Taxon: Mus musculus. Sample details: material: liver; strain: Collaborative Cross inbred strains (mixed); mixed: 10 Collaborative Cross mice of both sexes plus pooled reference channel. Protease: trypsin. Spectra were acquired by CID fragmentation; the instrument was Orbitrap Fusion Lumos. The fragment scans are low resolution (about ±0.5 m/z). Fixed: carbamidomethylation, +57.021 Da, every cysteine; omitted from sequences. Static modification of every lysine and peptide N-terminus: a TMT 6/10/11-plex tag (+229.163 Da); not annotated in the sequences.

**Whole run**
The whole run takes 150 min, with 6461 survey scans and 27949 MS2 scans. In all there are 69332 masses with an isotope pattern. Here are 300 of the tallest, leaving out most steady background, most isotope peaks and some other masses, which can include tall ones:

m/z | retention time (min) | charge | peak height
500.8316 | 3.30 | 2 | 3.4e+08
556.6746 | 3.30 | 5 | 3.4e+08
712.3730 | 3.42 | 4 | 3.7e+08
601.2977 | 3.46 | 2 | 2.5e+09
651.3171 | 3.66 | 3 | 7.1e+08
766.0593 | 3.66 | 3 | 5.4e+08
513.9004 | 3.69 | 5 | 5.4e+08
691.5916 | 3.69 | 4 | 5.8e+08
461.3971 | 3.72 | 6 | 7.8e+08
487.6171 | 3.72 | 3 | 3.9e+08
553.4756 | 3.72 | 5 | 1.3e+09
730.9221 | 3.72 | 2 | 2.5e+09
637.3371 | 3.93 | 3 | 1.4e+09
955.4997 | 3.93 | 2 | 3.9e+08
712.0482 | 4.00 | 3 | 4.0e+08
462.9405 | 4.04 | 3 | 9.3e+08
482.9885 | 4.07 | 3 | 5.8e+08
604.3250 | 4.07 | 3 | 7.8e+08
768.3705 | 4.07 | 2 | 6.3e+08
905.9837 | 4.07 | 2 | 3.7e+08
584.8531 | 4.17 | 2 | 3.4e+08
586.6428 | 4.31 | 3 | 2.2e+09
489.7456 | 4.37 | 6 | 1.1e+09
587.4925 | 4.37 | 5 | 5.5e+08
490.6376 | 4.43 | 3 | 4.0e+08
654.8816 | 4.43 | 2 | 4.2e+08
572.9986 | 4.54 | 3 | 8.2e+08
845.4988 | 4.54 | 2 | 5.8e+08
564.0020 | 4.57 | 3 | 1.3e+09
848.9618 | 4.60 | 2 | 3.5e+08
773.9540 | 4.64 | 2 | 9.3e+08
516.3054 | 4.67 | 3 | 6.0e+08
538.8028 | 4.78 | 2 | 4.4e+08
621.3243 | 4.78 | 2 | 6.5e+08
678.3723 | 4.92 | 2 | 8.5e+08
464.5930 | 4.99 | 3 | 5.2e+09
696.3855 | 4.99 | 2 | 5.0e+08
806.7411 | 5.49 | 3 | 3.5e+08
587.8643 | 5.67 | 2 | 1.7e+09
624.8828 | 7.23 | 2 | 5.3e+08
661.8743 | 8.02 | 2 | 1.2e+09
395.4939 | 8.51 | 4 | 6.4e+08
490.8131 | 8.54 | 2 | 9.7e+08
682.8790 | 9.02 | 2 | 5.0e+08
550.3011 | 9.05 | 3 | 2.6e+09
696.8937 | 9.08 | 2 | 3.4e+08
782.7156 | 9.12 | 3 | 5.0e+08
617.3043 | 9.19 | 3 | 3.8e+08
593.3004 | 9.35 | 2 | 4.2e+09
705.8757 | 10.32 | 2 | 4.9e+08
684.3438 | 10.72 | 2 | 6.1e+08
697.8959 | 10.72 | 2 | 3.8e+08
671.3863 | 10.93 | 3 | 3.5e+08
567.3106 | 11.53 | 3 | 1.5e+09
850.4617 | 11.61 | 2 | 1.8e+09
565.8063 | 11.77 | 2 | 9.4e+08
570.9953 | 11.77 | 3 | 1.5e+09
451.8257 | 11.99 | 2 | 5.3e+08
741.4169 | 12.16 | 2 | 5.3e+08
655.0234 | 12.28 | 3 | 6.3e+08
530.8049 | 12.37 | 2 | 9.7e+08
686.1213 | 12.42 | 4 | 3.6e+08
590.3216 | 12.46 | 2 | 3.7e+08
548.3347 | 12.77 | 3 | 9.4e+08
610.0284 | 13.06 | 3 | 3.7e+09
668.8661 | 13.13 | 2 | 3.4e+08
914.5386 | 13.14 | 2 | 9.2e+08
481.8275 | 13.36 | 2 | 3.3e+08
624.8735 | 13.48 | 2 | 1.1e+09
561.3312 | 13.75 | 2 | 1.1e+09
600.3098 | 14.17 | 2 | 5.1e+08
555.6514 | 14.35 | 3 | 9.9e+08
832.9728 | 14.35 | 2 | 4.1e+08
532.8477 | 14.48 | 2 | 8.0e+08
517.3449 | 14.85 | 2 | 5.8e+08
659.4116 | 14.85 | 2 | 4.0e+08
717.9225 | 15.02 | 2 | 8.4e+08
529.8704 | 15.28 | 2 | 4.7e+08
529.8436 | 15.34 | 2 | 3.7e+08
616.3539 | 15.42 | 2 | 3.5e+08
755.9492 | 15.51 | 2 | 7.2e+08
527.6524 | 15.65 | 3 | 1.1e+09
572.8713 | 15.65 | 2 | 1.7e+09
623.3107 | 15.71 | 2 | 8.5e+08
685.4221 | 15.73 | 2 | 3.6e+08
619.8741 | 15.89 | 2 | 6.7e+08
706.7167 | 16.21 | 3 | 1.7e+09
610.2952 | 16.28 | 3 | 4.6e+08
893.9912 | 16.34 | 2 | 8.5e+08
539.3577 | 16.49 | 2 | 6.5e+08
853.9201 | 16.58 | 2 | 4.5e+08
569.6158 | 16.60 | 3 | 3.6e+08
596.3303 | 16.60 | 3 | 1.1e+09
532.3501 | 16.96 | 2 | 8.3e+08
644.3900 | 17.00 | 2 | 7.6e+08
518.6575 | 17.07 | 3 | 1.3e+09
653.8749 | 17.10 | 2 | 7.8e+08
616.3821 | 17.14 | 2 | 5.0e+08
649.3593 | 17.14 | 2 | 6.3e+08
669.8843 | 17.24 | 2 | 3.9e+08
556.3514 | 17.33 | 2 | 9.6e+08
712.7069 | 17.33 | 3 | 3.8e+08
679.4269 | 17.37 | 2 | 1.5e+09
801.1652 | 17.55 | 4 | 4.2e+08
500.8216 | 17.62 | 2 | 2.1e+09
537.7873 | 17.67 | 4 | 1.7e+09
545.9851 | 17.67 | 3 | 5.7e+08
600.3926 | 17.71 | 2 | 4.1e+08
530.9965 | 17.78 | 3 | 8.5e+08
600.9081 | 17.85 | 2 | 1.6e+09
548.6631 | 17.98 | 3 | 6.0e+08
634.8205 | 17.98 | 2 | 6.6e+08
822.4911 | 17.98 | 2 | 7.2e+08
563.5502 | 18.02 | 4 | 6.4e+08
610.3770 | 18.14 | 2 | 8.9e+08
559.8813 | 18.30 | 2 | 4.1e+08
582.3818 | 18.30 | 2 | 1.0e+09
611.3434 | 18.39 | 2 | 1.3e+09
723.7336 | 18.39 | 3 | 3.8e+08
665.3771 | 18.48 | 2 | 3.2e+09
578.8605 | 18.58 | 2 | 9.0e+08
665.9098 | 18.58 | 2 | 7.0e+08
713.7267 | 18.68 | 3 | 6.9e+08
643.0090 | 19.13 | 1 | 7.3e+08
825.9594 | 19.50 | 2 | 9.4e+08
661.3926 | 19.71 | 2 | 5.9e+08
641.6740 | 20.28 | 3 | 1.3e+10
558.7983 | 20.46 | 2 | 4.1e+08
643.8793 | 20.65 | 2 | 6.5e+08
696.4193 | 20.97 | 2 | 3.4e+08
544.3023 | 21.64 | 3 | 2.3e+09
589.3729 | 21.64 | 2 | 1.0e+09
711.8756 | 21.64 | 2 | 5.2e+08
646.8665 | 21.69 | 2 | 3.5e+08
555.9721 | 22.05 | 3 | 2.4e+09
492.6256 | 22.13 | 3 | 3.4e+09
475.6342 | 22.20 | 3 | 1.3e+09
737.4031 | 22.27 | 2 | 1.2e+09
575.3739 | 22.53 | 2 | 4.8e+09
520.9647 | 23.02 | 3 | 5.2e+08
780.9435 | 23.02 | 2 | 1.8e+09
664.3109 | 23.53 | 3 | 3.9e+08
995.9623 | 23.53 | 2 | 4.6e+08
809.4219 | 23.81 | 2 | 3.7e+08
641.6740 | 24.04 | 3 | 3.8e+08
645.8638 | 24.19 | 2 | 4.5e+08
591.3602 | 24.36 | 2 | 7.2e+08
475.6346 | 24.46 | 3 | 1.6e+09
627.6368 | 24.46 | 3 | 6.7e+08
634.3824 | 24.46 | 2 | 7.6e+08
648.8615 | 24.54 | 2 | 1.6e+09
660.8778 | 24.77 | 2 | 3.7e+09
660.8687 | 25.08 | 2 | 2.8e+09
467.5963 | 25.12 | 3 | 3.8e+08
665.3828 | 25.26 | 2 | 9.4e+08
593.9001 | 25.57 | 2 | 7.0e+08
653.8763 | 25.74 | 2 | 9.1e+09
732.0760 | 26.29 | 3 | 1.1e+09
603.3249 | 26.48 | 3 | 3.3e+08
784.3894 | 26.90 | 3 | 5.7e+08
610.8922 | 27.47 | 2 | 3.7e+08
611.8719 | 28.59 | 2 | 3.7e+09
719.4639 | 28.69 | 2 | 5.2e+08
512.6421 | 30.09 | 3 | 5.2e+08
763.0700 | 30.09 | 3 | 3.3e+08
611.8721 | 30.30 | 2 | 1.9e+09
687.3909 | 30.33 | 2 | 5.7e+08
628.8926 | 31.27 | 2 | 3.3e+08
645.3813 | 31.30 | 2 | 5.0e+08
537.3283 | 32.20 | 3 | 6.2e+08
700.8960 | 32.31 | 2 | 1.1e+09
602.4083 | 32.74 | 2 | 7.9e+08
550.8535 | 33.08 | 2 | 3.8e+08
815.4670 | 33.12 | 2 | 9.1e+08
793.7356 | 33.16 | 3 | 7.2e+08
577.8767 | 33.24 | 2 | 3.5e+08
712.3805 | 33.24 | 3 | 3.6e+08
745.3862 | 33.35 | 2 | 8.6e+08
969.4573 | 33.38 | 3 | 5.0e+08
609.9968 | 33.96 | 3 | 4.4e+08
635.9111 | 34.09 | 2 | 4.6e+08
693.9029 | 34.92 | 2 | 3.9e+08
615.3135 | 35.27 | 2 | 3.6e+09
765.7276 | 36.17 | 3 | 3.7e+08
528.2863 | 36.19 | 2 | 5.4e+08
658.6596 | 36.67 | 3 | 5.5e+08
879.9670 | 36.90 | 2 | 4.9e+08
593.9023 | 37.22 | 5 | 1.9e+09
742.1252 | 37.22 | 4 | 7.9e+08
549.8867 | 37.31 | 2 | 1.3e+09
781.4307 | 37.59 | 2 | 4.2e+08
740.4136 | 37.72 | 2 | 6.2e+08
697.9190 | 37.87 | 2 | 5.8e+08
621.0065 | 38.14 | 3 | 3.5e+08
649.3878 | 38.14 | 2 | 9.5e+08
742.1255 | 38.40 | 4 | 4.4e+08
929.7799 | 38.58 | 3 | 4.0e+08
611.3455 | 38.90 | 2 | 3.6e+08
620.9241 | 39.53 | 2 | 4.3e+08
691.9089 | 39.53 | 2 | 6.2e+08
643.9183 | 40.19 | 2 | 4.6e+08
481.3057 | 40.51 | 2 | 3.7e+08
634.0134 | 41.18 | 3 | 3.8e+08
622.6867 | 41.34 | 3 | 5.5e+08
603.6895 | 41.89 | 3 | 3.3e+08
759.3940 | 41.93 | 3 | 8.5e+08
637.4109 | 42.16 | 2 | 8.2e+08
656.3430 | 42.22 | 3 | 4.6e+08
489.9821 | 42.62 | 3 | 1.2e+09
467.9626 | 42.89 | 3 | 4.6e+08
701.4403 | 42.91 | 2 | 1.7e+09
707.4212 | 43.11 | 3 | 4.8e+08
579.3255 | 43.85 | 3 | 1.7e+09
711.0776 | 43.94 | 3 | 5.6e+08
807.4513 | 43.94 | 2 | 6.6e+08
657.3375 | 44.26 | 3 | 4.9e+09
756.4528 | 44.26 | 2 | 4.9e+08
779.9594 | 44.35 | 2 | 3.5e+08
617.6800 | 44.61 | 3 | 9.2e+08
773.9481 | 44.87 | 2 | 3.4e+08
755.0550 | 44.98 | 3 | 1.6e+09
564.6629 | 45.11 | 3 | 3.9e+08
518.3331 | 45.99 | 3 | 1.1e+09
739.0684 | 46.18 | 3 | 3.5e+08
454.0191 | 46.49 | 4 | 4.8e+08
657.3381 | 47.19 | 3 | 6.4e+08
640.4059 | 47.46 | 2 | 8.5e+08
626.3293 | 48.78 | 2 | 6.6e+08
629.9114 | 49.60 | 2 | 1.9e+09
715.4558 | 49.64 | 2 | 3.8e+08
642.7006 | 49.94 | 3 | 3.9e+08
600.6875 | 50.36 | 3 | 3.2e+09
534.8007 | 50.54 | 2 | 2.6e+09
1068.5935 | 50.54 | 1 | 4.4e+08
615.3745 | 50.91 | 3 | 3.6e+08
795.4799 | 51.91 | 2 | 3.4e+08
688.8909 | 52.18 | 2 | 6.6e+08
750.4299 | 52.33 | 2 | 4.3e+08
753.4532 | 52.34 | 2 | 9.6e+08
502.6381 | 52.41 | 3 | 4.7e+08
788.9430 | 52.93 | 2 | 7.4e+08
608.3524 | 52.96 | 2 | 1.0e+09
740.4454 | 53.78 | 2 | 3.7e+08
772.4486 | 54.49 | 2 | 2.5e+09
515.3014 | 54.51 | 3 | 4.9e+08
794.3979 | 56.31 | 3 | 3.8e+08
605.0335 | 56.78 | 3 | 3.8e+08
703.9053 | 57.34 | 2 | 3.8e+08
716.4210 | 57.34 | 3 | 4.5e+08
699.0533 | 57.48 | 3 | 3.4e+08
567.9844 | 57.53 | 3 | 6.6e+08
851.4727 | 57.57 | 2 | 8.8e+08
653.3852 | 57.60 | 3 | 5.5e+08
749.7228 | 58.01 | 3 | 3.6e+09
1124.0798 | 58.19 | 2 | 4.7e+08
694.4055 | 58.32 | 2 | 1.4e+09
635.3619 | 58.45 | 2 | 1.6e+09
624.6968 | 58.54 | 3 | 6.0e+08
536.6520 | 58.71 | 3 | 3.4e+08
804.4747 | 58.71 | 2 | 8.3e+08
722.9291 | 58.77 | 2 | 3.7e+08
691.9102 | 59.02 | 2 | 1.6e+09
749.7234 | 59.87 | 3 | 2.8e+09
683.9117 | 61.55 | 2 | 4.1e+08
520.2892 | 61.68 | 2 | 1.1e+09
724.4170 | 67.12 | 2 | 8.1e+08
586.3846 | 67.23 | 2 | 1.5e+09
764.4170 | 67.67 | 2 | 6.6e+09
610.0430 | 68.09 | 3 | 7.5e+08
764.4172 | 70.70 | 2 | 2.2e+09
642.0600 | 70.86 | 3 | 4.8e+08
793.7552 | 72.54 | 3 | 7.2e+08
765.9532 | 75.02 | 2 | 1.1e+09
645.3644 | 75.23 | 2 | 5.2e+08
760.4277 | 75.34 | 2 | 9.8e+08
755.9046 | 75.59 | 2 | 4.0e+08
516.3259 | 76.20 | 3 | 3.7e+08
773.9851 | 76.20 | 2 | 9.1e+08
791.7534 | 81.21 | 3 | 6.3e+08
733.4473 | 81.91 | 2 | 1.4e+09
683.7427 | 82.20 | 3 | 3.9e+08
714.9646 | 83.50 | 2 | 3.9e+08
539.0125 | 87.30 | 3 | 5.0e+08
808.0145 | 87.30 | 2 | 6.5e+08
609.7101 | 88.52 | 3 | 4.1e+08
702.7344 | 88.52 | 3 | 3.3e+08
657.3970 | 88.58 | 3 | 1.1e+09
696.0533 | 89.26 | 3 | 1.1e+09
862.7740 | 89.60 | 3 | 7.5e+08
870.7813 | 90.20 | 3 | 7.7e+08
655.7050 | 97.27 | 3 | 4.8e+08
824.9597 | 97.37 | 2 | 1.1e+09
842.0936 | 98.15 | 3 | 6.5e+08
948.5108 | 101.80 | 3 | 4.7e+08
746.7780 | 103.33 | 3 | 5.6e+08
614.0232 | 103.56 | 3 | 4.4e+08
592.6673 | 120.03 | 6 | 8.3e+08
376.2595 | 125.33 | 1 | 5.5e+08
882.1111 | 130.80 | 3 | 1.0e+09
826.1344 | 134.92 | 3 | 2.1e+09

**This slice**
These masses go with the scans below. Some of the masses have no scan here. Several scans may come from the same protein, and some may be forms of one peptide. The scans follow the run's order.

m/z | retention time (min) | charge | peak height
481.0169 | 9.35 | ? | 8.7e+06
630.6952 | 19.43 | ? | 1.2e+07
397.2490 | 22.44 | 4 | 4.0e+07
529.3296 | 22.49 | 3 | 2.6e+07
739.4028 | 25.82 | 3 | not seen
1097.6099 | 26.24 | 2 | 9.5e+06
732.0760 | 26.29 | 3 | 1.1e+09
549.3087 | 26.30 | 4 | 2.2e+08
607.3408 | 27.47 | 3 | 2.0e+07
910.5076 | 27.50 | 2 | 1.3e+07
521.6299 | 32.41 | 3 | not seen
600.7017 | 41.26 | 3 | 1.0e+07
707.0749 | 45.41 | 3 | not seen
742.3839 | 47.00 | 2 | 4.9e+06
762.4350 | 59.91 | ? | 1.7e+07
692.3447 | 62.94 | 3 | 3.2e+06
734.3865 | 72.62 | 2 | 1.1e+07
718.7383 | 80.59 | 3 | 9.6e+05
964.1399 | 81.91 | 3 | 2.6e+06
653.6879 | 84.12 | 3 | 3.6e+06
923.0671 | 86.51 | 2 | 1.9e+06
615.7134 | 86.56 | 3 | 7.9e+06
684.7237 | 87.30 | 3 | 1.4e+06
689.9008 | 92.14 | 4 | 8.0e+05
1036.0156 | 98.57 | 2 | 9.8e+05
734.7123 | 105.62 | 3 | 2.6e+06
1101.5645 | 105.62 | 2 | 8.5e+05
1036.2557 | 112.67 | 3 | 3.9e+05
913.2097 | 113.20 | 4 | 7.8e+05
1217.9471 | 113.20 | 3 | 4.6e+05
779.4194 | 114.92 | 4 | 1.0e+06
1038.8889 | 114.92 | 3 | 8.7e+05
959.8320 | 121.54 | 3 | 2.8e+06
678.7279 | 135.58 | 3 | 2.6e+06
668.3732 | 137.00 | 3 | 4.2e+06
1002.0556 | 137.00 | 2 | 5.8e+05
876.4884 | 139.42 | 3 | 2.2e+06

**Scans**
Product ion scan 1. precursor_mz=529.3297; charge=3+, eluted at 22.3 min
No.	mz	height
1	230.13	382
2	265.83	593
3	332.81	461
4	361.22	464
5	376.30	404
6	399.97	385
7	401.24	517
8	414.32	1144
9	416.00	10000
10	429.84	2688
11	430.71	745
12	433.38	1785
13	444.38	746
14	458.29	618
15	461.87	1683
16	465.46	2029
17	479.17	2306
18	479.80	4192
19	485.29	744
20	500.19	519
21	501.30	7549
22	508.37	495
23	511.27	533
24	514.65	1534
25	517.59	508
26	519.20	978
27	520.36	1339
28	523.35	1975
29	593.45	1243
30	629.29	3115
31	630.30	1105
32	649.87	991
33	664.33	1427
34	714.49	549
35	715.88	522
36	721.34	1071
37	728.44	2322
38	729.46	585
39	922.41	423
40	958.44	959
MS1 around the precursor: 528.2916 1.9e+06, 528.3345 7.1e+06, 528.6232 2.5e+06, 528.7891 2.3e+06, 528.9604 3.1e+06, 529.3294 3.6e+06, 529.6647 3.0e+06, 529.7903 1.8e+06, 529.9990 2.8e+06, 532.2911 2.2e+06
Leading candidate: ALLHGHVVELLR (99%)
Fragment ions: y5 (629.29) | b6(2+) (429.84) | y6 (728.44) | b7(2+) (479.17) | p-H2O(3+) (523.35) | y7(2+) (433.38) | y8(2+) (461.87) | b4 (664.33) | b9(2+) (593.45) | b2 (414.32) | y5 iso1 (630.30) | b5 (721.34) | b10(2+) (649.87) | y4(2+) (265.83) | y6 iso1 (729.46) | y3 (401.24) | b5(2+) (361.22) | b4(2+) (332.81) | y8 (922.41)

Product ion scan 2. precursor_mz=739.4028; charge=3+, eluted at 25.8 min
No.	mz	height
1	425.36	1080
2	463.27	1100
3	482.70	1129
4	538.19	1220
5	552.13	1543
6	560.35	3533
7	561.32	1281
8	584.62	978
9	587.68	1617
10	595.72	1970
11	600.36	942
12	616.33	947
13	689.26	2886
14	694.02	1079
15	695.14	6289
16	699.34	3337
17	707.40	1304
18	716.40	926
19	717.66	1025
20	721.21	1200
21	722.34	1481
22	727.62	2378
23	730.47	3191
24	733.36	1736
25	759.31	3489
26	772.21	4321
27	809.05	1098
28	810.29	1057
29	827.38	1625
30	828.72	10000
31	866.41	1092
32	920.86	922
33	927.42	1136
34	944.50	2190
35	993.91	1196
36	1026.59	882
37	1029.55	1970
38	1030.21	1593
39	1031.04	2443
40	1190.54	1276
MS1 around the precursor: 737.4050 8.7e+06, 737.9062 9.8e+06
Leading candidate: VGVVDEVVPEDQVHSK + a sodium ion in place of a proton (+21.982 Da) (site open) (90%)
Fragment ions: y10(2+) or b11(2+) (695.14) | y11(2+) or b12(2+) (759.31) | y4 or b5 (699.34) | y15(2+) (944.50) | y8(2+) (595.72) | p-H2O(3+) (733.36) | y5 (827.38) | y8 (1190.54) | b7 (927.42) | y6(2+) (482.70) | y2 (463.27) | b13(2+) (809.05) | y13(2+) (866.41) | y3 (600.36) | b15(2+) (920.86) | b8 (1026.59)

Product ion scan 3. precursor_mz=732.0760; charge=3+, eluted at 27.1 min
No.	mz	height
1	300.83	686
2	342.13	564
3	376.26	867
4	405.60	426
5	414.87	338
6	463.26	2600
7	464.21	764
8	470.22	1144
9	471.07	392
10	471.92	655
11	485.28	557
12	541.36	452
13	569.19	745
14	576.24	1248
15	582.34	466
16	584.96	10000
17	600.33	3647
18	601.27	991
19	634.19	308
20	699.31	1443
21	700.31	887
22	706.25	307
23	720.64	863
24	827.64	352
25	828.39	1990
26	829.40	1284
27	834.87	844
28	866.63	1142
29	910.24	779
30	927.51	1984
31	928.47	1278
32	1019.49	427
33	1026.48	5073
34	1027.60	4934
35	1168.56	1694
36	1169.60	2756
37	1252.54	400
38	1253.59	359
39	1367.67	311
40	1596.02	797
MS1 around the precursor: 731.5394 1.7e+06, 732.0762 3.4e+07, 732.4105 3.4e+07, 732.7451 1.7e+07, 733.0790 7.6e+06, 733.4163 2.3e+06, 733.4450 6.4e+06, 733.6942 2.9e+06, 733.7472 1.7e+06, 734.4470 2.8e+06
Relative to scan 2, the neutral mass is about 21.98 Da lighter. Shared peaks include scan 2's b7, b8, y2, y3 and y5. Moved by the same mass, divided by the ion's charge: that scan's b15(2+) to 910.24, y6(2+) to 471.92, y8 to 1168.56, y8(2+) to 584.96.
Leading candidate: VGVVDEVVPEDQVHSK (99%)
Fragment ions: y8(2+) (584.96) | b8 (1026.48) | y3 (600.33) | y2 (463.26) | b6 (828.39) | b7 (927.51) | y8 (1168.56) | y4 or b5 (699.31) | b6 iso1 (829.40) | b7 iso1 (928.47) | y8-NH3(2+) or y8-H2O(2+) (576.24) | b14(2+) (866.63) | y3 iso1 (601.27) | y1 (376.26) | b15(2+) (910.24) | y2 iso1 (464.21) | y3(2+) (300.83) | y6(2+) (471.92) | b3 (485.28) | y3-H2O (582.34) | b10 (1252.54) | b10 iso1 (1253.59) | y5 (827.64) | b11 (1367.67) | y9(2+) (634.19)

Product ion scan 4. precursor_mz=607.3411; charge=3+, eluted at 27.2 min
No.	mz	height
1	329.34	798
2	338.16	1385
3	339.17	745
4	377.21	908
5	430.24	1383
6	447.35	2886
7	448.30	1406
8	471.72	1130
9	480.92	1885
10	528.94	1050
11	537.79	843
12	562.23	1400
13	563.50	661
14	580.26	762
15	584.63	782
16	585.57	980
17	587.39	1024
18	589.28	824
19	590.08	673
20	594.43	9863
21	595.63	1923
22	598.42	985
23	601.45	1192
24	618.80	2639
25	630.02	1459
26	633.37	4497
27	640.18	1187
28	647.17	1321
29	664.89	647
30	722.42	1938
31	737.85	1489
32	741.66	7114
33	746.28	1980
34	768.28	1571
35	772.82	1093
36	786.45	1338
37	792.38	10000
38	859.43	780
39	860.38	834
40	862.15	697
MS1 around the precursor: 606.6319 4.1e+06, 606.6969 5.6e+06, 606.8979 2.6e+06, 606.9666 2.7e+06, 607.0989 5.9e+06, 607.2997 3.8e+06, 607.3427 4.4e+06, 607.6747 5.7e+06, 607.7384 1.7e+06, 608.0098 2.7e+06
Leading candidate: TSSLQITNIANATTR (99%)
Fragment ions: b9(2+) (594.43) | y6 (633.37) | y7 or b5 (746.28) | b12(2+) (722.42) | b7(2+) (480.92) | b10(2+) (630.02) | y5 (562.23) | y4-H2O or b6(2+) (430.24) | b13(2+) (772.82) | b8-H2O(2+) or y10-H2O(2+) (528.94) | b9-H2O(2+) (585.57) | y3 (377.21) | y10(2+) or b8(2+) (537.79) | y8 (860.38) | b6 (859.43)

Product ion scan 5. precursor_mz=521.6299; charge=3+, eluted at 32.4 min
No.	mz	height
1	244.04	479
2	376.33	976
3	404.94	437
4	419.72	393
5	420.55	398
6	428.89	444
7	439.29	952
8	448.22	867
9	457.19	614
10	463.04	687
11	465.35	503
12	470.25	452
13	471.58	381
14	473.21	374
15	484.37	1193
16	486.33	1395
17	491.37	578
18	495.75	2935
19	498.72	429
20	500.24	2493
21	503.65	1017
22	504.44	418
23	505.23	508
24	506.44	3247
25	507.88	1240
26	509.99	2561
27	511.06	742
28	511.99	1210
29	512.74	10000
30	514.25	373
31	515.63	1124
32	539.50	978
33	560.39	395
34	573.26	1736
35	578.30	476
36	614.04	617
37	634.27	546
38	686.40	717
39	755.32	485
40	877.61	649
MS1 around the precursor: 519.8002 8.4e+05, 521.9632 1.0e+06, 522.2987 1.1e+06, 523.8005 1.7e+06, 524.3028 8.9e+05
Leading candidate: YLQDQLSPLTR (99%)
Fragment ions: b2 (506.44) | b6(2+) (495.75) | y5 (573.26) | y4 (486.33) | p-H2O(3+) (515.63) | b7(2+) (539.50) | b5(2+) (439.29) | y6 (686.40) | b5 (877.61) | b3 (634.27) | y8(2+) (465.35)

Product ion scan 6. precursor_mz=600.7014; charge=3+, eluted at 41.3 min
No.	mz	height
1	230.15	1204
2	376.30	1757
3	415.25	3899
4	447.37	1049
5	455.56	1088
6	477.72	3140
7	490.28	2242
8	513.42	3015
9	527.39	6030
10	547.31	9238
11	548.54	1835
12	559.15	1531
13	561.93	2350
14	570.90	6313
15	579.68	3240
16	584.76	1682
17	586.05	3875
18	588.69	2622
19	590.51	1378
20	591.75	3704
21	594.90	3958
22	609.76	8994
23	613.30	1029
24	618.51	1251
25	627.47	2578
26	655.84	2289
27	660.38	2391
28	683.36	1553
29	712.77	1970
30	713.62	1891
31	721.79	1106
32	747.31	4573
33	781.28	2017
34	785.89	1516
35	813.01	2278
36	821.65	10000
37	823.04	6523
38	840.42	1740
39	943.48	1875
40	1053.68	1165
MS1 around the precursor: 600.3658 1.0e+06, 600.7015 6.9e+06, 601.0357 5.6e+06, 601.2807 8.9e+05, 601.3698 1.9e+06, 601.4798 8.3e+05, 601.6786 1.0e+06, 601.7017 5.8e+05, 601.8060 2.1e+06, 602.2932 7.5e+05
Leading candidate: LRPNFPVSIGNK (99%)
Fragment ions: y3 (547.31) | b8(2+) (570.90) | b7(2+) (527.39) | y5 (747.31) | p-H2O(3+) (594.90) | b6(2+) (477.72) | b9(2+) (627.47) | y4 (660.38) | b8-H2O(2+) (561.93) | b10(2+) (655.84) | y2 (490.28) | b11(2+) (712.77) | y7 (943.48) | y1 (376.30) | b5-NH3 (840.42) | b9-H2O(2+) (618.51) | b7 (1053.68)

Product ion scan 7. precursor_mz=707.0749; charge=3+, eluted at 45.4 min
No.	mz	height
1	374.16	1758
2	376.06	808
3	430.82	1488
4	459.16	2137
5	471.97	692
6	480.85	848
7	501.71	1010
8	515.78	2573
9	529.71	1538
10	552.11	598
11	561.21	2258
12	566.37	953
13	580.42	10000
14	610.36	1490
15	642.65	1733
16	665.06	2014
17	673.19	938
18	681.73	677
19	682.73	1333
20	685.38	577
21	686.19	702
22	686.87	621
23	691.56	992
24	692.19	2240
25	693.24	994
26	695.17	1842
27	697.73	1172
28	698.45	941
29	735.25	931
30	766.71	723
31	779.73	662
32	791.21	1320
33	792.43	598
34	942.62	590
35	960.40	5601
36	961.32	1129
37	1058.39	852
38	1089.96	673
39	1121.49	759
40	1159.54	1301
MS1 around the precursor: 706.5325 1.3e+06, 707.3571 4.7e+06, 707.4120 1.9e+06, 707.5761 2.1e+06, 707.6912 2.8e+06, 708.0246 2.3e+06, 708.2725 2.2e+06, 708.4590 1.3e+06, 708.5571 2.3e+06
Leading candidate: ALPVHLGLEPQTEEK (98%)
Fragment ions: b9(2+) (580.42) | y6 (960.40) | b8(2+) (515.78) | b7(2+) (459.16) | b5(2+) (374.16) | b4 (610.36) | b6(2+) (430.82) | b9 (1159.54) | y6 iso1 (961.32) | y4 (735.25) | y6(2+) (480.85) | y1 (376.06) | y10(2+) (686.87)

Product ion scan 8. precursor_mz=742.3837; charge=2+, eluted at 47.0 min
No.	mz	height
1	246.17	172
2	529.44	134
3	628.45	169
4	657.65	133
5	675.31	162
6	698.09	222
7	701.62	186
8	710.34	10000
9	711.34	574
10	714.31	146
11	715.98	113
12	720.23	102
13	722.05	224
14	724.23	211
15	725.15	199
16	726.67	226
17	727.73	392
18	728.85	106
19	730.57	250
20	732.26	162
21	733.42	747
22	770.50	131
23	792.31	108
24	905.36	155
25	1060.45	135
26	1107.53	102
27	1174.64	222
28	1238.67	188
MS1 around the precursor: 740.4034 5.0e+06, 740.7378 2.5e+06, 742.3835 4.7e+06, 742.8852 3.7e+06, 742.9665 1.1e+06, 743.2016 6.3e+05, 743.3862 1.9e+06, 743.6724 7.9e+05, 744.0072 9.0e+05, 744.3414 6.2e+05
Leading candidate: FNMGLLM(ox)GEAR (90%)
Fragment ions: p-H2O(2+) (733.42)

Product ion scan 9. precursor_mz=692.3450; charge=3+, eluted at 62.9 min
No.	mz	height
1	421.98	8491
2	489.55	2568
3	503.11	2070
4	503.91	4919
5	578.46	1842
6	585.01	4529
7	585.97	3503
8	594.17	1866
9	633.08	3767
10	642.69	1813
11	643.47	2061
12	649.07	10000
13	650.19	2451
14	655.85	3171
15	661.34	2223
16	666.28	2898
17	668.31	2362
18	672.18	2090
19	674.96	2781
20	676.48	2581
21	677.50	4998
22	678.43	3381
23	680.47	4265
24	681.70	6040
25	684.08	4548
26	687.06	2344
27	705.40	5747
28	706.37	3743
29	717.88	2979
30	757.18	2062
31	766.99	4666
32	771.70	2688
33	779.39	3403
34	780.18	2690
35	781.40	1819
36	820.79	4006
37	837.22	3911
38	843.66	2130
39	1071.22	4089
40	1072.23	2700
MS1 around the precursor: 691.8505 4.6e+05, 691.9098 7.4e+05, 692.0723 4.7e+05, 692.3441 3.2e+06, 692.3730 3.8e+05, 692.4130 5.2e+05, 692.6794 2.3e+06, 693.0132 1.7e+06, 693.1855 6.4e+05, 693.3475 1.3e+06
Leading candidate: SFIQHYYQLFDNDR (45%)
Fragment ions: b8(2+) (649.07) | b5(2+) (421.98) | b4 or b9(2+) (705.40) | b7(2+) (585.01) | y6 (779.39) | y5 (666.28)

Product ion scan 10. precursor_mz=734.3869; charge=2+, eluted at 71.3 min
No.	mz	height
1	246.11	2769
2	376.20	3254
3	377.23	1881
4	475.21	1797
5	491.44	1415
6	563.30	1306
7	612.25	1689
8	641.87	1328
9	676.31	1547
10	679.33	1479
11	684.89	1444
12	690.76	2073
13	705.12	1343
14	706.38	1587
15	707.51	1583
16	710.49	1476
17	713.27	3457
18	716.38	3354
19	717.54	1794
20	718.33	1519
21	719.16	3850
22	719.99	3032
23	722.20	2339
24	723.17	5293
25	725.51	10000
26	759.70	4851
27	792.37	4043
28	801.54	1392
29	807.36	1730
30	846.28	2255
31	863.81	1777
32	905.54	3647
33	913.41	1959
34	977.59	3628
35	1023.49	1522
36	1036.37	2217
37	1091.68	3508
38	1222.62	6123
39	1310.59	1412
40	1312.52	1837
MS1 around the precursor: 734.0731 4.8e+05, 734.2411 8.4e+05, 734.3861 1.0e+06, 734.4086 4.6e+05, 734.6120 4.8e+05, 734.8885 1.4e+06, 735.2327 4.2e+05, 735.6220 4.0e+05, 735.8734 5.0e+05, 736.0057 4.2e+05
Leading candidate: FNMGLLMGEAR (99%)
Fragment ions: p-H2O(2+) (725.51) | b9 (1222.62) | b5 (792.37) | b6 (905.54) | y9 (977.59) | y10 (1091.68) | y2 (246.11) | b1 (377.23) | y6 (676.31) | b4 (679.33) | b2 (491.44) | y5 (563.30)

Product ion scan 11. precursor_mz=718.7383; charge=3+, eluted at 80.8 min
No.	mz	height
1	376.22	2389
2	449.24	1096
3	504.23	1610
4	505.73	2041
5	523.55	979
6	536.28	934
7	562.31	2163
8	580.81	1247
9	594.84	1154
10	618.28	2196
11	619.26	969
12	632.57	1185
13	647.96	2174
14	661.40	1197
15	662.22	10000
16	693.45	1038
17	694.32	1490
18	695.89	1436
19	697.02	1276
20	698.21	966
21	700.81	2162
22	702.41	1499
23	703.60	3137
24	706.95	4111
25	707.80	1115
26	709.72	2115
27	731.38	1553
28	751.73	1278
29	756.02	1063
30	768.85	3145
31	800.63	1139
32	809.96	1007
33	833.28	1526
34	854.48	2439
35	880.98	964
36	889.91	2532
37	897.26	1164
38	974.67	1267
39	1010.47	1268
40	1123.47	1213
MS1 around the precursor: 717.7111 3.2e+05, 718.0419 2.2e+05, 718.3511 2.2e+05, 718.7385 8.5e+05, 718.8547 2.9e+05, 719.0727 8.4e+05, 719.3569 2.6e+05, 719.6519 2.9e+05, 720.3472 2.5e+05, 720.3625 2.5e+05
Leading candidate: CAPPLEILNGEINGAK (99%)
Fragment ions: b12(2+) (768.85) | b11-H2O(2+) (703.60) | b15(2+) (889.91) | b14(2+) (854.48) | y1 (376.22) | y4 (618.28) | b10(2+) (647.96) | b8(2+) (562.31) | y3 (504.23) | y5 (731.38) | y11(2+) (694.32) | b7 (1010.47) | b8 (1123.47) | b6 (897.26) | b15-H2O(2+) (880.98)

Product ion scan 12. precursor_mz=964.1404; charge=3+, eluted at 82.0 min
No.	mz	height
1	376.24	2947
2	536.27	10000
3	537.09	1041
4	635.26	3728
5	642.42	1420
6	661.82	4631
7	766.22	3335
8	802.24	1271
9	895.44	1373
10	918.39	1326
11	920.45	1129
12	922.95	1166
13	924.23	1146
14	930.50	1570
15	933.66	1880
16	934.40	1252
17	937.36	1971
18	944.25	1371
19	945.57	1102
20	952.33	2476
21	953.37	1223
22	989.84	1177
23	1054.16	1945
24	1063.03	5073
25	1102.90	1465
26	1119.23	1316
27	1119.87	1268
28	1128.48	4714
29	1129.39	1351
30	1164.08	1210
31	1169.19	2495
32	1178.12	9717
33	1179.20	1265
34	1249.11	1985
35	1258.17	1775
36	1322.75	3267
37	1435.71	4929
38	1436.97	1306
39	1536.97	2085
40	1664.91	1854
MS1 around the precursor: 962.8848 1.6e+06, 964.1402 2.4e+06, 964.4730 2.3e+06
Leading candidate: LSVLCQDNYLTQDSEEMVCK (99%)
Fragment ions: y2 (536.27) | b18(2+) (1178.12) | b16(2+) (1063.03) | b10 (1435.71) | b17(2+) (1128.48) | b9(2+) (661.82) | y3 (635.26) | y4 (766.22) | b9 (1322.75) | y1 (376.24) | b18-H2O(2+) (1169.19) | b19-H2O(2+) (1249.11) | b16-H2O(2+) (1054.16) | b12 (1664.91) | b19(2+) (1258.17) | b6 (930.50) | b4 (642.42) | y5 (895.44) | b14(2+) (934.40) | y2 iso1 (537.09)

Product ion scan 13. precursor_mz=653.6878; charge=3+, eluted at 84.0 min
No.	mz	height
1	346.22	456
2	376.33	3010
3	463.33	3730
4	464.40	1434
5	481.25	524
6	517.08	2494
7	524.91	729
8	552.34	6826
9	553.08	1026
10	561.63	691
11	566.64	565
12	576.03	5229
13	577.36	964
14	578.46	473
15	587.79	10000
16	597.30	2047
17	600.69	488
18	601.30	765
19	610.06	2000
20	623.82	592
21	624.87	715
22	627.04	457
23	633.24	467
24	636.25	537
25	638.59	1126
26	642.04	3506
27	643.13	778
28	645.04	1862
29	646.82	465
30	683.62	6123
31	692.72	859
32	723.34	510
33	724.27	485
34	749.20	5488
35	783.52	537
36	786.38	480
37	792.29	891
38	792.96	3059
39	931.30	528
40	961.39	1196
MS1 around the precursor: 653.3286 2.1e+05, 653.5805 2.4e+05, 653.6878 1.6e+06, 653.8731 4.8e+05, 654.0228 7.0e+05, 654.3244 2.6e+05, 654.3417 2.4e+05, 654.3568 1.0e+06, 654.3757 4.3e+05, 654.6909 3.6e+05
Leading candidate: EADIQN(deam)FTSFISK (55%)
Fragment ions: y8(2+) (587.79) | b10-H2O(2+) (683.62) | b11(2+) (749.20) | y2 (463.33) | y1 (376.33) | b9-H2O(2+) (610.06) | y2 iso1 (464.40) | b10(2+) (692.72) | b7(2+) (524.91) | b12-H2O(2+) (783.52) | y4 (723.34) | b5 (786.38)

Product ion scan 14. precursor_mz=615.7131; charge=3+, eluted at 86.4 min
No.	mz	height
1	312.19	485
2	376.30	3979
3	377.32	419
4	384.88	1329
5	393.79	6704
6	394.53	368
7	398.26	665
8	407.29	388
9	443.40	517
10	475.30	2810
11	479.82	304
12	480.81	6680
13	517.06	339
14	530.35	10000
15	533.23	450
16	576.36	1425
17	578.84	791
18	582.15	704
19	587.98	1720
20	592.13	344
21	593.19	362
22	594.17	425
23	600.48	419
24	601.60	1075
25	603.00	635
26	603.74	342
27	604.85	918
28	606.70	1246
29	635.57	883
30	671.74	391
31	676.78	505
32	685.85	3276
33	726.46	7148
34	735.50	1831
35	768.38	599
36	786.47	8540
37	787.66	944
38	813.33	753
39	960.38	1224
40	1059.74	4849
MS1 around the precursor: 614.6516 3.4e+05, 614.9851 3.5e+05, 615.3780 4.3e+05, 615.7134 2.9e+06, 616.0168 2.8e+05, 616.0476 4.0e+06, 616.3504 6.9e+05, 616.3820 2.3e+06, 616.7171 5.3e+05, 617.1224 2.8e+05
Leading candidate: APNTSLFVPLTVK (99%)
Fragment ions: b8(2+) (530.35) | y5 (786.47) | b12-H2O(2+) (726.46) | y5(2+) (393.79) | b7(2+) (480.81) | y1 (376.30) | b11(2+) (685.85) | y2 (475.30) | b12(2+) (735.50) | y3 (576.36) | b7 (960.38) | y5 iso1 (787.66) | b10(2+) (635.57) | b9(2+) (578.84) | b6 (813.33) | b2 (398.26) | y6(2+) (443.40) | y1 iso1 (377.32) | b6(2+) (407.29) | y7(2+) (517.06)

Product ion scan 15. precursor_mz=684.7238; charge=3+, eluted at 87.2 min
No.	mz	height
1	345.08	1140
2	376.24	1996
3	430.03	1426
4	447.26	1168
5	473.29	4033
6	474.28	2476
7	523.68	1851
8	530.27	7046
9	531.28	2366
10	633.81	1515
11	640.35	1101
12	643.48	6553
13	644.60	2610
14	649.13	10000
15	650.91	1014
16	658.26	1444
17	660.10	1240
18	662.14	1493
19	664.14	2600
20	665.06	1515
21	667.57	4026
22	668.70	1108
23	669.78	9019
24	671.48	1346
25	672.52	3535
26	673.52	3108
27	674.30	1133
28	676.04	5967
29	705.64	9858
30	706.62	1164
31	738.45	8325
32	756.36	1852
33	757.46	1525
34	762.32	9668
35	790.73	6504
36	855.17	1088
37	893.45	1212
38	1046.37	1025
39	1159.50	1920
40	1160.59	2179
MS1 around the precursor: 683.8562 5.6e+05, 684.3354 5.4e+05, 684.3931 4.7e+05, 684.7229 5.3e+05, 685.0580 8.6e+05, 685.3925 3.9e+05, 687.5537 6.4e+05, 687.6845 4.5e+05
Leading candidate: N(deam)EVDMQVLHLLGPK (90%)
Fragment ions: b9(2+) (649.13) | b10(2+) (705.64) | b11(2+) (762.32) | y5-H2O (738.45) | y3 (530.27) | y4 (643.48) | b12(2+) (790.73) | y2 (473.29) | y4 iso1 (644.60) | y3 iso1 (531.28) | y1 (376.24) | b8 (1159.50) | y5 (756.36) | b7(2+) (523.68) | y6 (893.45) | y6(2+) (447.26) | b1 (345.08) | b7 (1046.37)

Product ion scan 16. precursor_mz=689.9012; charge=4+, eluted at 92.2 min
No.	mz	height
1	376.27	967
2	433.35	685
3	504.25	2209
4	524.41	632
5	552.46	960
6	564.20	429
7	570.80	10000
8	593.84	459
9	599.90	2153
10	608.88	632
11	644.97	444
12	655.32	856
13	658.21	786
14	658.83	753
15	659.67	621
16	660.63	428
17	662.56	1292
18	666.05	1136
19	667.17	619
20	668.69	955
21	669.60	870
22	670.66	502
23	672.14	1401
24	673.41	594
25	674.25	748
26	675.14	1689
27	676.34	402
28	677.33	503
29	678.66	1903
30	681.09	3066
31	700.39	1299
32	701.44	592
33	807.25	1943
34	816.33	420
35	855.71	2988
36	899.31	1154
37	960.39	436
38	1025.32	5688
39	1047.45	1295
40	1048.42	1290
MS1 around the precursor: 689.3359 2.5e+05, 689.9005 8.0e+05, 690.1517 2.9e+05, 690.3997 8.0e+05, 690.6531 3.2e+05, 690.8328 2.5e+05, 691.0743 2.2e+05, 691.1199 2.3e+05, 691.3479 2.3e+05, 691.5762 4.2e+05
Leading candidate: LPPYPYSPPSLVIPTHPPTPK (90%)
Fragment ions: y14(3+) (570.80) | y14(2+) (855.71) | y15(3+) (599.90) | y13(2+) (807.25) | b4 (700.39) | b7 (1047.45) | y15(2+) (899.31) | y1 (376.27) | y8(2+) (552.46) | y9(2+) (608.88) | b4 iso1 (701.44) | b6 (960.39)

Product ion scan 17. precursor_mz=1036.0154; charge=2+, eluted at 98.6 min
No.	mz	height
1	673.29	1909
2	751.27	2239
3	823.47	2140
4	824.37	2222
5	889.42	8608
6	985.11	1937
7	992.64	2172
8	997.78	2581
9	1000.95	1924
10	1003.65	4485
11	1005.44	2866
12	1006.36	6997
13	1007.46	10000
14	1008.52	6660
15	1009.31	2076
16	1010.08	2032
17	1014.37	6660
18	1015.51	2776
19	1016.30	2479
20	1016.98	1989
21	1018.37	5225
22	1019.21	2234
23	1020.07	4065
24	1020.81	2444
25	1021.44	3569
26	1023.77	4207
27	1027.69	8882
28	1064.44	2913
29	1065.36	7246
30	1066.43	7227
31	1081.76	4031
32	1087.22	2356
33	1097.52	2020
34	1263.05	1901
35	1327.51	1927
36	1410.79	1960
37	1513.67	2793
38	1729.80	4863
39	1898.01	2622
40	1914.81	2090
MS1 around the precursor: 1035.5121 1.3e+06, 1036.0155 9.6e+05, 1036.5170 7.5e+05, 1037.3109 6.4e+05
Leading candidate: LSENAFDLEAMSMLNR isolated at M+1 (50%)
Fragment ions: b7 (1006.36) | y9 (1064.44) | y6 (751.27) | b4 (673.29)

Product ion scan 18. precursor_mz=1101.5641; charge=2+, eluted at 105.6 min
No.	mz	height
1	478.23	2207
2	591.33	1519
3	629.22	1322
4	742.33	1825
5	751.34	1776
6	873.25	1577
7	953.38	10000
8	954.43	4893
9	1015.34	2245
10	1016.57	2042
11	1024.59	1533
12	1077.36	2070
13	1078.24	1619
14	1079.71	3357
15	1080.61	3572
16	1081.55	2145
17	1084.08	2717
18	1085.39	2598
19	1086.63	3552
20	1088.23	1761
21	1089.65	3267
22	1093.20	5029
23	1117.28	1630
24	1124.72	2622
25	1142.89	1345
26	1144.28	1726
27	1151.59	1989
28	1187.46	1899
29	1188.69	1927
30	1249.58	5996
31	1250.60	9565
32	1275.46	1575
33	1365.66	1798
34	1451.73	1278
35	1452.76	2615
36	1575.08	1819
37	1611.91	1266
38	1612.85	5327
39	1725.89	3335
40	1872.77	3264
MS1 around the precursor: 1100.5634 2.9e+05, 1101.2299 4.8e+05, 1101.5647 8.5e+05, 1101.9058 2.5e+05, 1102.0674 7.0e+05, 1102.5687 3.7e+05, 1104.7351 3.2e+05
Leading candidate: TFLCSDYASWINGAVIR (99%)
Fragment ions: b6 (953.38) | y11 (1249.58) | b6 iso1 (954.43) | y10 (1086.63) | y9 (1015.34) | b2 (478.23) | b8 (1187.46) | y7 (742.33) | b4 (751.34) | b3 (591.33) | y6 (629.22) | y13 (1451.73)

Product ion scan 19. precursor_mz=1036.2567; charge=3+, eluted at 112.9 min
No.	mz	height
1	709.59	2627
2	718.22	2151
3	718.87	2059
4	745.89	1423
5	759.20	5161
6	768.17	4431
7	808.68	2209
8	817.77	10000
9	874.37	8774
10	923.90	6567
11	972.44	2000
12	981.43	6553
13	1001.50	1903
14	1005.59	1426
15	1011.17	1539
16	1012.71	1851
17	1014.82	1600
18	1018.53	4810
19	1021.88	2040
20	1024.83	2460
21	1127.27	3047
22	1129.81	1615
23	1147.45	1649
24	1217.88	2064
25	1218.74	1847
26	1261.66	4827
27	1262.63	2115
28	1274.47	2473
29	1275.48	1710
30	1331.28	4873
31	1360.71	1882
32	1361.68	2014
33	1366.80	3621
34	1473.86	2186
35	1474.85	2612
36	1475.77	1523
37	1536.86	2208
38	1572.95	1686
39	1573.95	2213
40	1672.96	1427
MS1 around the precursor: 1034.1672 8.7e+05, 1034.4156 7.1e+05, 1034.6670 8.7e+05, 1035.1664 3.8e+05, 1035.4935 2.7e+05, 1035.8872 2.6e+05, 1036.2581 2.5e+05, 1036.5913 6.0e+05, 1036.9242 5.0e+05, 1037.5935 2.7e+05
Leading candidate: GAGIAQVAAATGHTVVLVDQTEDILAK (90%)
Fragment ions: b16(2+) (817.77) | b17(2+) (874.37) | b18(2+) (923.90) | b19(2+) (981.43) | y9 (1261.66) | y7 (1018.53) | b15(2+) (768.17) | b14-H2O(2+) or b6-H2O (709.59) | b24(2+) (1274.47) | y11 (1473.86) | b14(2+) (718.22) | y9 iso1 (1262.63) | b23(2+) (1217.88) | y10 iso1 (1361.68) | y7-NH3 (1001.50) | y10 (1360.71) | y12 (1572.95)

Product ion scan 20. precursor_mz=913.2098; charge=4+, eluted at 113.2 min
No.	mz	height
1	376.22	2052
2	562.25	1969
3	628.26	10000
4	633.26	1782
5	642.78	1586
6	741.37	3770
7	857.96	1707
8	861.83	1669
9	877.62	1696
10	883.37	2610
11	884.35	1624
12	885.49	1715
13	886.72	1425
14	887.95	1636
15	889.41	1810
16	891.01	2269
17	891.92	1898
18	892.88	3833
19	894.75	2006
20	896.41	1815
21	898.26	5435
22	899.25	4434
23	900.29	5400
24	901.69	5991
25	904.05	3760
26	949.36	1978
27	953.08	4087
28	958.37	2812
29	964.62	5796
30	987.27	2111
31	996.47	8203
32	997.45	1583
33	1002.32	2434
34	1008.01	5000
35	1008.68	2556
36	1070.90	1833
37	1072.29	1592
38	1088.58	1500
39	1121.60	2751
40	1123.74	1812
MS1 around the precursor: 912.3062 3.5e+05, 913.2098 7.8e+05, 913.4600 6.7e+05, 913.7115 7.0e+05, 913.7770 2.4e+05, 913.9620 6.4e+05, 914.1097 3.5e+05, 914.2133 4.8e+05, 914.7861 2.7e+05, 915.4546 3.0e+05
Leading candidate: SQPIDIPGFPVCHLNSPGTTTEDSELPGWLR (90%)
Fragment ions: y5 (628.26) | b16(2+) (996.47) | b15(2+) (953.08) | y6 (741.37) | b6 (883.37) | y24(3+) (891.01) | y18(2+) or b16-H2O(2+) (987.27) | b6 iso1 (884.35) | y9 (1072.29)

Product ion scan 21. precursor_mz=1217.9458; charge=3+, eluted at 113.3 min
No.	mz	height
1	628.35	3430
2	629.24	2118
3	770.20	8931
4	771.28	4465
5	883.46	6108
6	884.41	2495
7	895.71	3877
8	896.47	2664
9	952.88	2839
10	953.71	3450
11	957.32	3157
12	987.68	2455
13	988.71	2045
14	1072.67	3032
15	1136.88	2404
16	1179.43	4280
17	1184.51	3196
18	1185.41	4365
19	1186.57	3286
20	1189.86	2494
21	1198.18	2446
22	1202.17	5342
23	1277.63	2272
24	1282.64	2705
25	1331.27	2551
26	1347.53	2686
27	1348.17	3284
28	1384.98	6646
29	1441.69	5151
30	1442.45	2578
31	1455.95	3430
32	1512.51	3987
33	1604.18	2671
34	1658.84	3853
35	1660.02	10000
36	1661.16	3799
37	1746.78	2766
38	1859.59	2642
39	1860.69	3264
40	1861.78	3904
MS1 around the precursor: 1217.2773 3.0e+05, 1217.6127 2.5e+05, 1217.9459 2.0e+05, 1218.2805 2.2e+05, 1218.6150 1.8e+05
Leading candidate: SQPIDIPGFPVCHLNSPGTTTEDSELPGWLR isolated at M+2 (65%); alternatively SQPIDIPGFPVCHLN(deam)SPGTTTEDSELPGWLR isolated at M+1 (20%)
The extra dalton could be deamidation or an isotope peak.
Fragment ions for the first candidate: b5 (770.20) | b6 (883.46) | b5 iso1 (771.28) | y21(2+) (1185.41) | y15 (1658.84) | y5 (628.35) | y17 iso1 (1860.69) | b9 (1184.51) | y8 (957.32) | y9 (1072.67) | b15(2+) (952.88) | b23(2+) (1347.53) | y17 (1859.59) | b6 iso1 (884.41)

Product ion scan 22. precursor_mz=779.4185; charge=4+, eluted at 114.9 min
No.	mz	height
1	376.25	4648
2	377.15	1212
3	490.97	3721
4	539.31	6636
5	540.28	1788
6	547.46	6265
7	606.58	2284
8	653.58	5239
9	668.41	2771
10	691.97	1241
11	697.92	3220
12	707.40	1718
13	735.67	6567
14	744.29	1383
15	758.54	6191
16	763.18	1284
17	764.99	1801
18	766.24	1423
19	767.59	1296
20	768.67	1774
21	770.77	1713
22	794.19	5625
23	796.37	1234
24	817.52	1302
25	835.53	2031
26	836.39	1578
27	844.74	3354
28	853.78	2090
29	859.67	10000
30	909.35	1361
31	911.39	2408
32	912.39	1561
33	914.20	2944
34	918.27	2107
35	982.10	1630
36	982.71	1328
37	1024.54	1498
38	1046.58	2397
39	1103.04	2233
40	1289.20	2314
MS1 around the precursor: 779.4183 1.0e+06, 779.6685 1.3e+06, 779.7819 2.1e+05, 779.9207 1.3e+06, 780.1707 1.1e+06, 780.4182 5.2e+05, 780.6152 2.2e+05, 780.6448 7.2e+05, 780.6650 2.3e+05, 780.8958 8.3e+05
Leading candidate: IHVQGTDLPDPIATFQQLDQEYK (99%)
Fragment ions: y2 (539.31) | b8(2+) (547.46) | b12(2+) (758.54) | b13(2+) (794.19) | b10(2+) (653.58) | y1 (376.25) | b7(2+) (490.97) | b14(2+) (844.74) | y3 (668.41) | y5 (911.39) | b18(2+) (1103.04) | b15(2+) (918.27) | b14-H2O(2+) (835.53) | y10(2+) (764.99) | y2 iso1 (540.28) | b4 (707.40) | b16(2+) (982.10) | y5 iso1 (912.39) | y6 (1024.54) | y4 (796.37) | y1 iso1 (377.15)

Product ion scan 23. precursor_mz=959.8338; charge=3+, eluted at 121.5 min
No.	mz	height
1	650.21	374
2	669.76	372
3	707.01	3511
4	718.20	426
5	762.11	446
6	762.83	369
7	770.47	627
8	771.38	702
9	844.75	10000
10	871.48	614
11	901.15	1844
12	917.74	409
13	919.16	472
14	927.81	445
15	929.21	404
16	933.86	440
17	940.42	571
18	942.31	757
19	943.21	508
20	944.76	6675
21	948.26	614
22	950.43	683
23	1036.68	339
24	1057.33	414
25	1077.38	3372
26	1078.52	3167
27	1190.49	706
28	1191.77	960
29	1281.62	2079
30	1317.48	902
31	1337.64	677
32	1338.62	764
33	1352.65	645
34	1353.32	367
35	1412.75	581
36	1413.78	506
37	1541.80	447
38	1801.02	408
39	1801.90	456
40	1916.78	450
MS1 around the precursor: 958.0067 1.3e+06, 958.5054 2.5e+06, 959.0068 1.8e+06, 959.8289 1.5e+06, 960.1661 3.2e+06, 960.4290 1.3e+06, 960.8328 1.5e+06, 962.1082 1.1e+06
Leading candidate: VGAAELTADQNLQFIDPFCQIAAR (90%)
Fragment ions: b14(2+) (844.75) | b12(2+) (707.01) | y9 (1077.38) | b11-H2O or b21(2+) (1281.62) | b15(2+) (901.15) | y10 (1190.49) | y11 (1337.64) | b6 (770.47) | b7 (871.48) | b12 (1412.75) | b12 iso1 (1413.78) | b15 iso1 (1801.90) | b13-H2O(2+) (762.11) | y6 (718.20) | b15 (1801.02)

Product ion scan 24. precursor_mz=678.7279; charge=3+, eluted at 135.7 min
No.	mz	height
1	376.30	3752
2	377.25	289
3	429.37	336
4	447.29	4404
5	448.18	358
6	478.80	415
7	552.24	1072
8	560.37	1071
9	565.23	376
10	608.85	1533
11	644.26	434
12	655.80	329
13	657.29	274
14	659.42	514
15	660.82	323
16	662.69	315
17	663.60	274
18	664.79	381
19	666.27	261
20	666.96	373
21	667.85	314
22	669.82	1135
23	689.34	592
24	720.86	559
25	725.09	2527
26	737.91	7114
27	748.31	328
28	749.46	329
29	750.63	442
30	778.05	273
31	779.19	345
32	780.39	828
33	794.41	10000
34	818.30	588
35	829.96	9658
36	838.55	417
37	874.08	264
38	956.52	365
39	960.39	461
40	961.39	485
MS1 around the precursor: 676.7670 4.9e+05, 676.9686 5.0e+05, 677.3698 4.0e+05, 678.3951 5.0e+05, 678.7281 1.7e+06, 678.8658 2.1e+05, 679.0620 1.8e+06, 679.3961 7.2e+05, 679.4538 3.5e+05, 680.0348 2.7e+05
Leading candidate: SHFLEIFLEELAK (99%)
Fragment ions: b11(2+) (794.41) | b12(2+) (829.96) | b10(2+) (737.91) | y2 (447.29) | y1 (376.30) | b8(2+) (608.85) | b7(2+) (552.24) | y3 (560.37) | y4 (689.34) | b6(2+) (478.80) | b6 (956.52) | y2 iso1 (448.18) | y9(2+) (660.82) | y1 iso1 (377.25)

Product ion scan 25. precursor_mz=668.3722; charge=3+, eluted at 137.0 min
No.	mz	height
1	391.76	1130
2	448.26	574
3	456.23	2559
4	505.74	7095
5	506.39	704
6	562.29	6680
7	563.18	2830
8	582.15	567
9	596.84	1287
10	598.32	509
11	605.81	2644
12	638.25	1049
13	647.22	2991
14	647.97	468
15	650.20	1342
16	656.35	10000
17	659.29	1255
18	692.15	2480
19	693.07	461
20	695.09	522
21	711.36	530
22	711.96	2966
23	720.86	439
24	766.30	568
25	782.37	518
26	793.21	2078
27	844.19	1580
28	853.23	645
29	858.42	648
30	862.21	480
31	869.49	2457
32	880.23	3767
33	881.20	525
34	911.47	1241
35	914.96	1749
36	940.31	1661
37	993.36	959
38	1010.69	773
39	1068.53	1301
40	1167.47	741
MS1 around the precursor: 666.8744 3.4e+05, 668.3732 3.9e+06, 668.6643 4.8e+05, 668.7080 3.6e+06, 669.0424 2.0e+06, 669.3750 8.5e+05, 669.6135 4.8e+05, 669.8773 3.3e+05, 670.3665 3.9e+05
Leading candidate: ILAAAIEVLSTEDCIR (99%)
Fragment ions: b11(2+) (656.35) | b8(2+) (505.74) | b9(2+) (562.29) | y7 (880.23) | b11-H2O(2+) (647.22) | b12-H2O(2+) (711.96) | y4 (563.18) | b10(2+) (605.81) | b2 (456.23) | y5 (692.15) | y6 (793.21) | b15(2+) (914.96) | b10-H2O(2+) (596.84) | y11-NH3(2+) or y11-H2O(2+) (659.29) | b7 (911.47) | b6(2+) (391.76) | y8 (993.36) | b8 (1010.69) | b14(2+) (858.42) | y3 (448.26) | y7 iso1 (881.20) | b6 (782.37) | b4 (598.32) | y7-H2O (862.21) | y5 iso1 (693.07) | b12(2+) (720.86)

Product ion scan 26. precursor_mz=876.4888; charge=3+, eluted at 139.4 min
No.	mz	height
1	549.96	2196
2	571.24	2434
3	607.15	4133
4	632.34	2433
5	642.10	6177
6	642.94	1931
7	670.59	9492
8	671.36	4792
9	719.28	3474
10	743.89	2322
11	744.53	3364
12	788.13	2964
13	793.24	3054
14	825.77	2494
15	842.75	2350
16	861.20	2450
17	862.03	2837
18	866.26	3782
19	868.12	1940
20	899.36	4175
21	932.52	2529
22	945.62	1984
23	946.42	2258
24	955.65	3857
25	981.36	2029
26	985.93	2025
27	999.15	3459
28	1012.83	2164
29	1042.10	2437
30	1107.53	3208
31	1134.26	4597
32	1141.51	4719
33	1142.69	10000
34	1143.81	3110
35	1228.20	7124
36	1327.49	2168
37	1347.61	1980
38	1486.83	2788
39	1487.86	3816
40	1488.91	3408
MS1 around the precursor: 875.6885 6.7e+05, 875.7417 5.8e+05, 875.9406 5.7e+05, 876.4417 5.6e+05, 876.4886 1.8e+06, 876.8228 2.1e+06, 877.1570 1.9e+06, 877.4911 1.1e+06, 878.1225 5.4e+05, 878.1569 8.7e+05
Leading candidate: DVLETPVDLAGFPVLLSDTAGLR (60%)
Fragment ions: b11(2+) (670.59) | y11 (1141.51) | y7 (719.28) | b12 (1486.83) | y11(2+) (571.24) | y6 (632.34) | b12(2+) (743.89) | b8(2+) (549.96) | y9 (945.62)

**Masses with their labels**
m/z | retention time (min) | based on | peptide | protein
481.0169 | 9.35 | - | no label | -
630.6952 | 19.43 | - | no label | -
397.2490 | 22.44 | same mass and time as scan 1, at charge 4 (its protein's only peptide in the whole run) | ALLHGHVVELLR | Gpam (rests on one peptide)
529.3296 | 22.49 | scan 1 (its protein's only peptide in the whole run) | ALLHGHVVELLR | Gpam (rests on one peptide)
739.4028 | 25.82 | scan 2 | VGVVDEVVPEDQVHSK with a sodium ion in place of a proton (+21.982 Da) (unlocalised) | Eci1
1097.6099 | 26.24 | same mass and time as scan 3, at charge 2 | VGVVDEVVPEDQVHSK | Eci1
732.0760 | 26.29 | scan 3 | VGVVDEVVPEDQVHSK | Eci1
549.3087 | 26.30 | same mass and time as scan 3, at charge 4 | VGVVDEVVPEDQVHSK | Eci1
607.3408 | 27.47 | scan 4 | TSSLQITNIANATTR | Hadh
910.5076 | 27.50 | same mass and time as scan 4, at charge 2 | TSSLQITNIANATTR | Hadh
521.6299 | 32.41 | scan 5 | YLQDQLSPLTR | Tnip1
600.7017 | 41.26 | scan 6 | LRPNFPVSIGNK | Cfh
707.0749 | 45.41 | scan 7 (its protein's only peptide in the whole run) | ALPVHLGLEPQTEEK | Stra6l (rests on one peptide)
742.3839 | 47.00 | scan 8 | FNMGLLM(ox)GEAR | Qars1
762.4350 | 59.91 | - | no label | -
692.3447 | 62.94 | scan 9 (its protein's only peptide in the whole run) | SFIQHYYQLFDNDR (only a guess) | Nutf2, if the peptide is right (rests on one peptide)
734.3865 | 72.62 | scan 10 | FNMGLLMGEAR | Qars1
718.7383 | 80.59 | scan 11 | CAPPLEILNGEINGAK | Cfh
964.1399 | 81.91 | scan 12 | LSVLCQDNYLTQDSEEMVCK | Cfh
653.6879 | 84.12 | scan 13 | EADIQN(deam)FTSFISK (uncertain) | Eci1, if the peptide is right
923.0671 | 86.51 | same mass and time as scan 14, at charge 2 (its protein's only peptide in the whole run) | APNTSLFVPLTVK | Supv3l1 (rests on one peptide)
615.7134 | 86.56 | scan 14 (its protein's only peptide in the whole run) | APNTSLFVPLTVK | Supv3l1 (rests on one peptide)
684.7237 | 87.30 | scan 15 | N(deam)EVDMQVLHLLGPK | Qars1
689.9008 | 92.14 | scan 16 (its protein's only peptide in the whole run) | LPPYPYSPPSLVIPTHPPTPK | Crtc2 (rests on one peptide)
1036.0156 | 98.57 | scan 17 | LSENAFDLEAMSMLNR isolated at M+1 (uncertain) | Son, if the peptide is right
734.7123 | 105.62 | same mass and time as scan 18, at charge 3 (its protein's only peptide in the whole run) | TFLCSDYASWINGAVIR | Decr1 (rests on one peptide)
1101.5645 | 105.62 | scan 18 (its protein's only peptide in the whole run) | TFLCSDYASWINGAVIR | Decr1 (rests on one peptide)
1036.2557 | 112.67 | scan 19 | GAGIAQVAAATGHTVVLVDQTEDILAK | Hadh
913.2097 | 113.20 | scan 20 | SQPIDIPGFPVCHLNSPGTTTEDSELPGWLR | Map3k5
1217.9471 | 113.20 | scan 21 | SQPIDIPGFPVCHLNSPGTTTEDSELPGWLR isolated at M+2 (uncertain) | Map3k5
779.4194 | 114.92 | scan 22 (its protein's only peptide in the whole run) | IHVQGTDLPDPIATFQQLDQEYK | Ddx52 (rests on one peptide)
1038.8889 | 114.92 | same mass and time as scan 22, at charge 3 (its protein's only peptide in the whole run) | IHVQGTDLPDPIATFQQLDQEYK | Ddx52 (rests on one peptide)
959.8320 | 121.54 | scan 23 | VGAAELTADQNLQFIDPFCQIAAR | Rrp1
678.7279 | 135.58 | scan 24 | SHFLEIFLEELAK | Rrp1
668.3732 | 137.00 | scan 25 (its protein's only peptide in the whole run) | ILAAAIEVLSTEDCIR | Pars2 (rests on one peptide)
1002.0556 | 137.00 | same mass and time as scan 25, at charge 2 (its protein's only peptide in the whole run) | ILAAAIEVLSTEDCIR | Pars2 (rests on one peptide)
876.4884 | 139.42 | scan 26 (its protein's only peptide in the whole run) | DVLETPVDLAGFPVLLSDTAGLR (uncertain) | Gtpbp3, if the peptide is right (rests on one peptide)

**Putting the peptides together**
- Scans 4 and 19: 2 peptides of Hydroxyacyl-coenzyme A dehydrogenase, mitochondrial (Hadh, Q61425). These scans cover residues 39-65 and 148-162 of its 314 residues.
- Scans 6, 11 and 12: 3 peptides of Complement factor H (Cfh, P06909). These scans cover residues 341-352, 629-644 and 832-851 of its 1234 residues.
- Scans 8, 10 and 15: 2 peptides of Glutamine--tRNA ligase (Qars1, Q8BML9). These scans cover residues 144-154 and 167-180 of its 775 residues.
- Scans 23 and 24: 2 peptides of Ribosomal RNA processing protein 1 homolog A (Rrp1, P56183). These scans cover residues 167-203 of its 494 residues.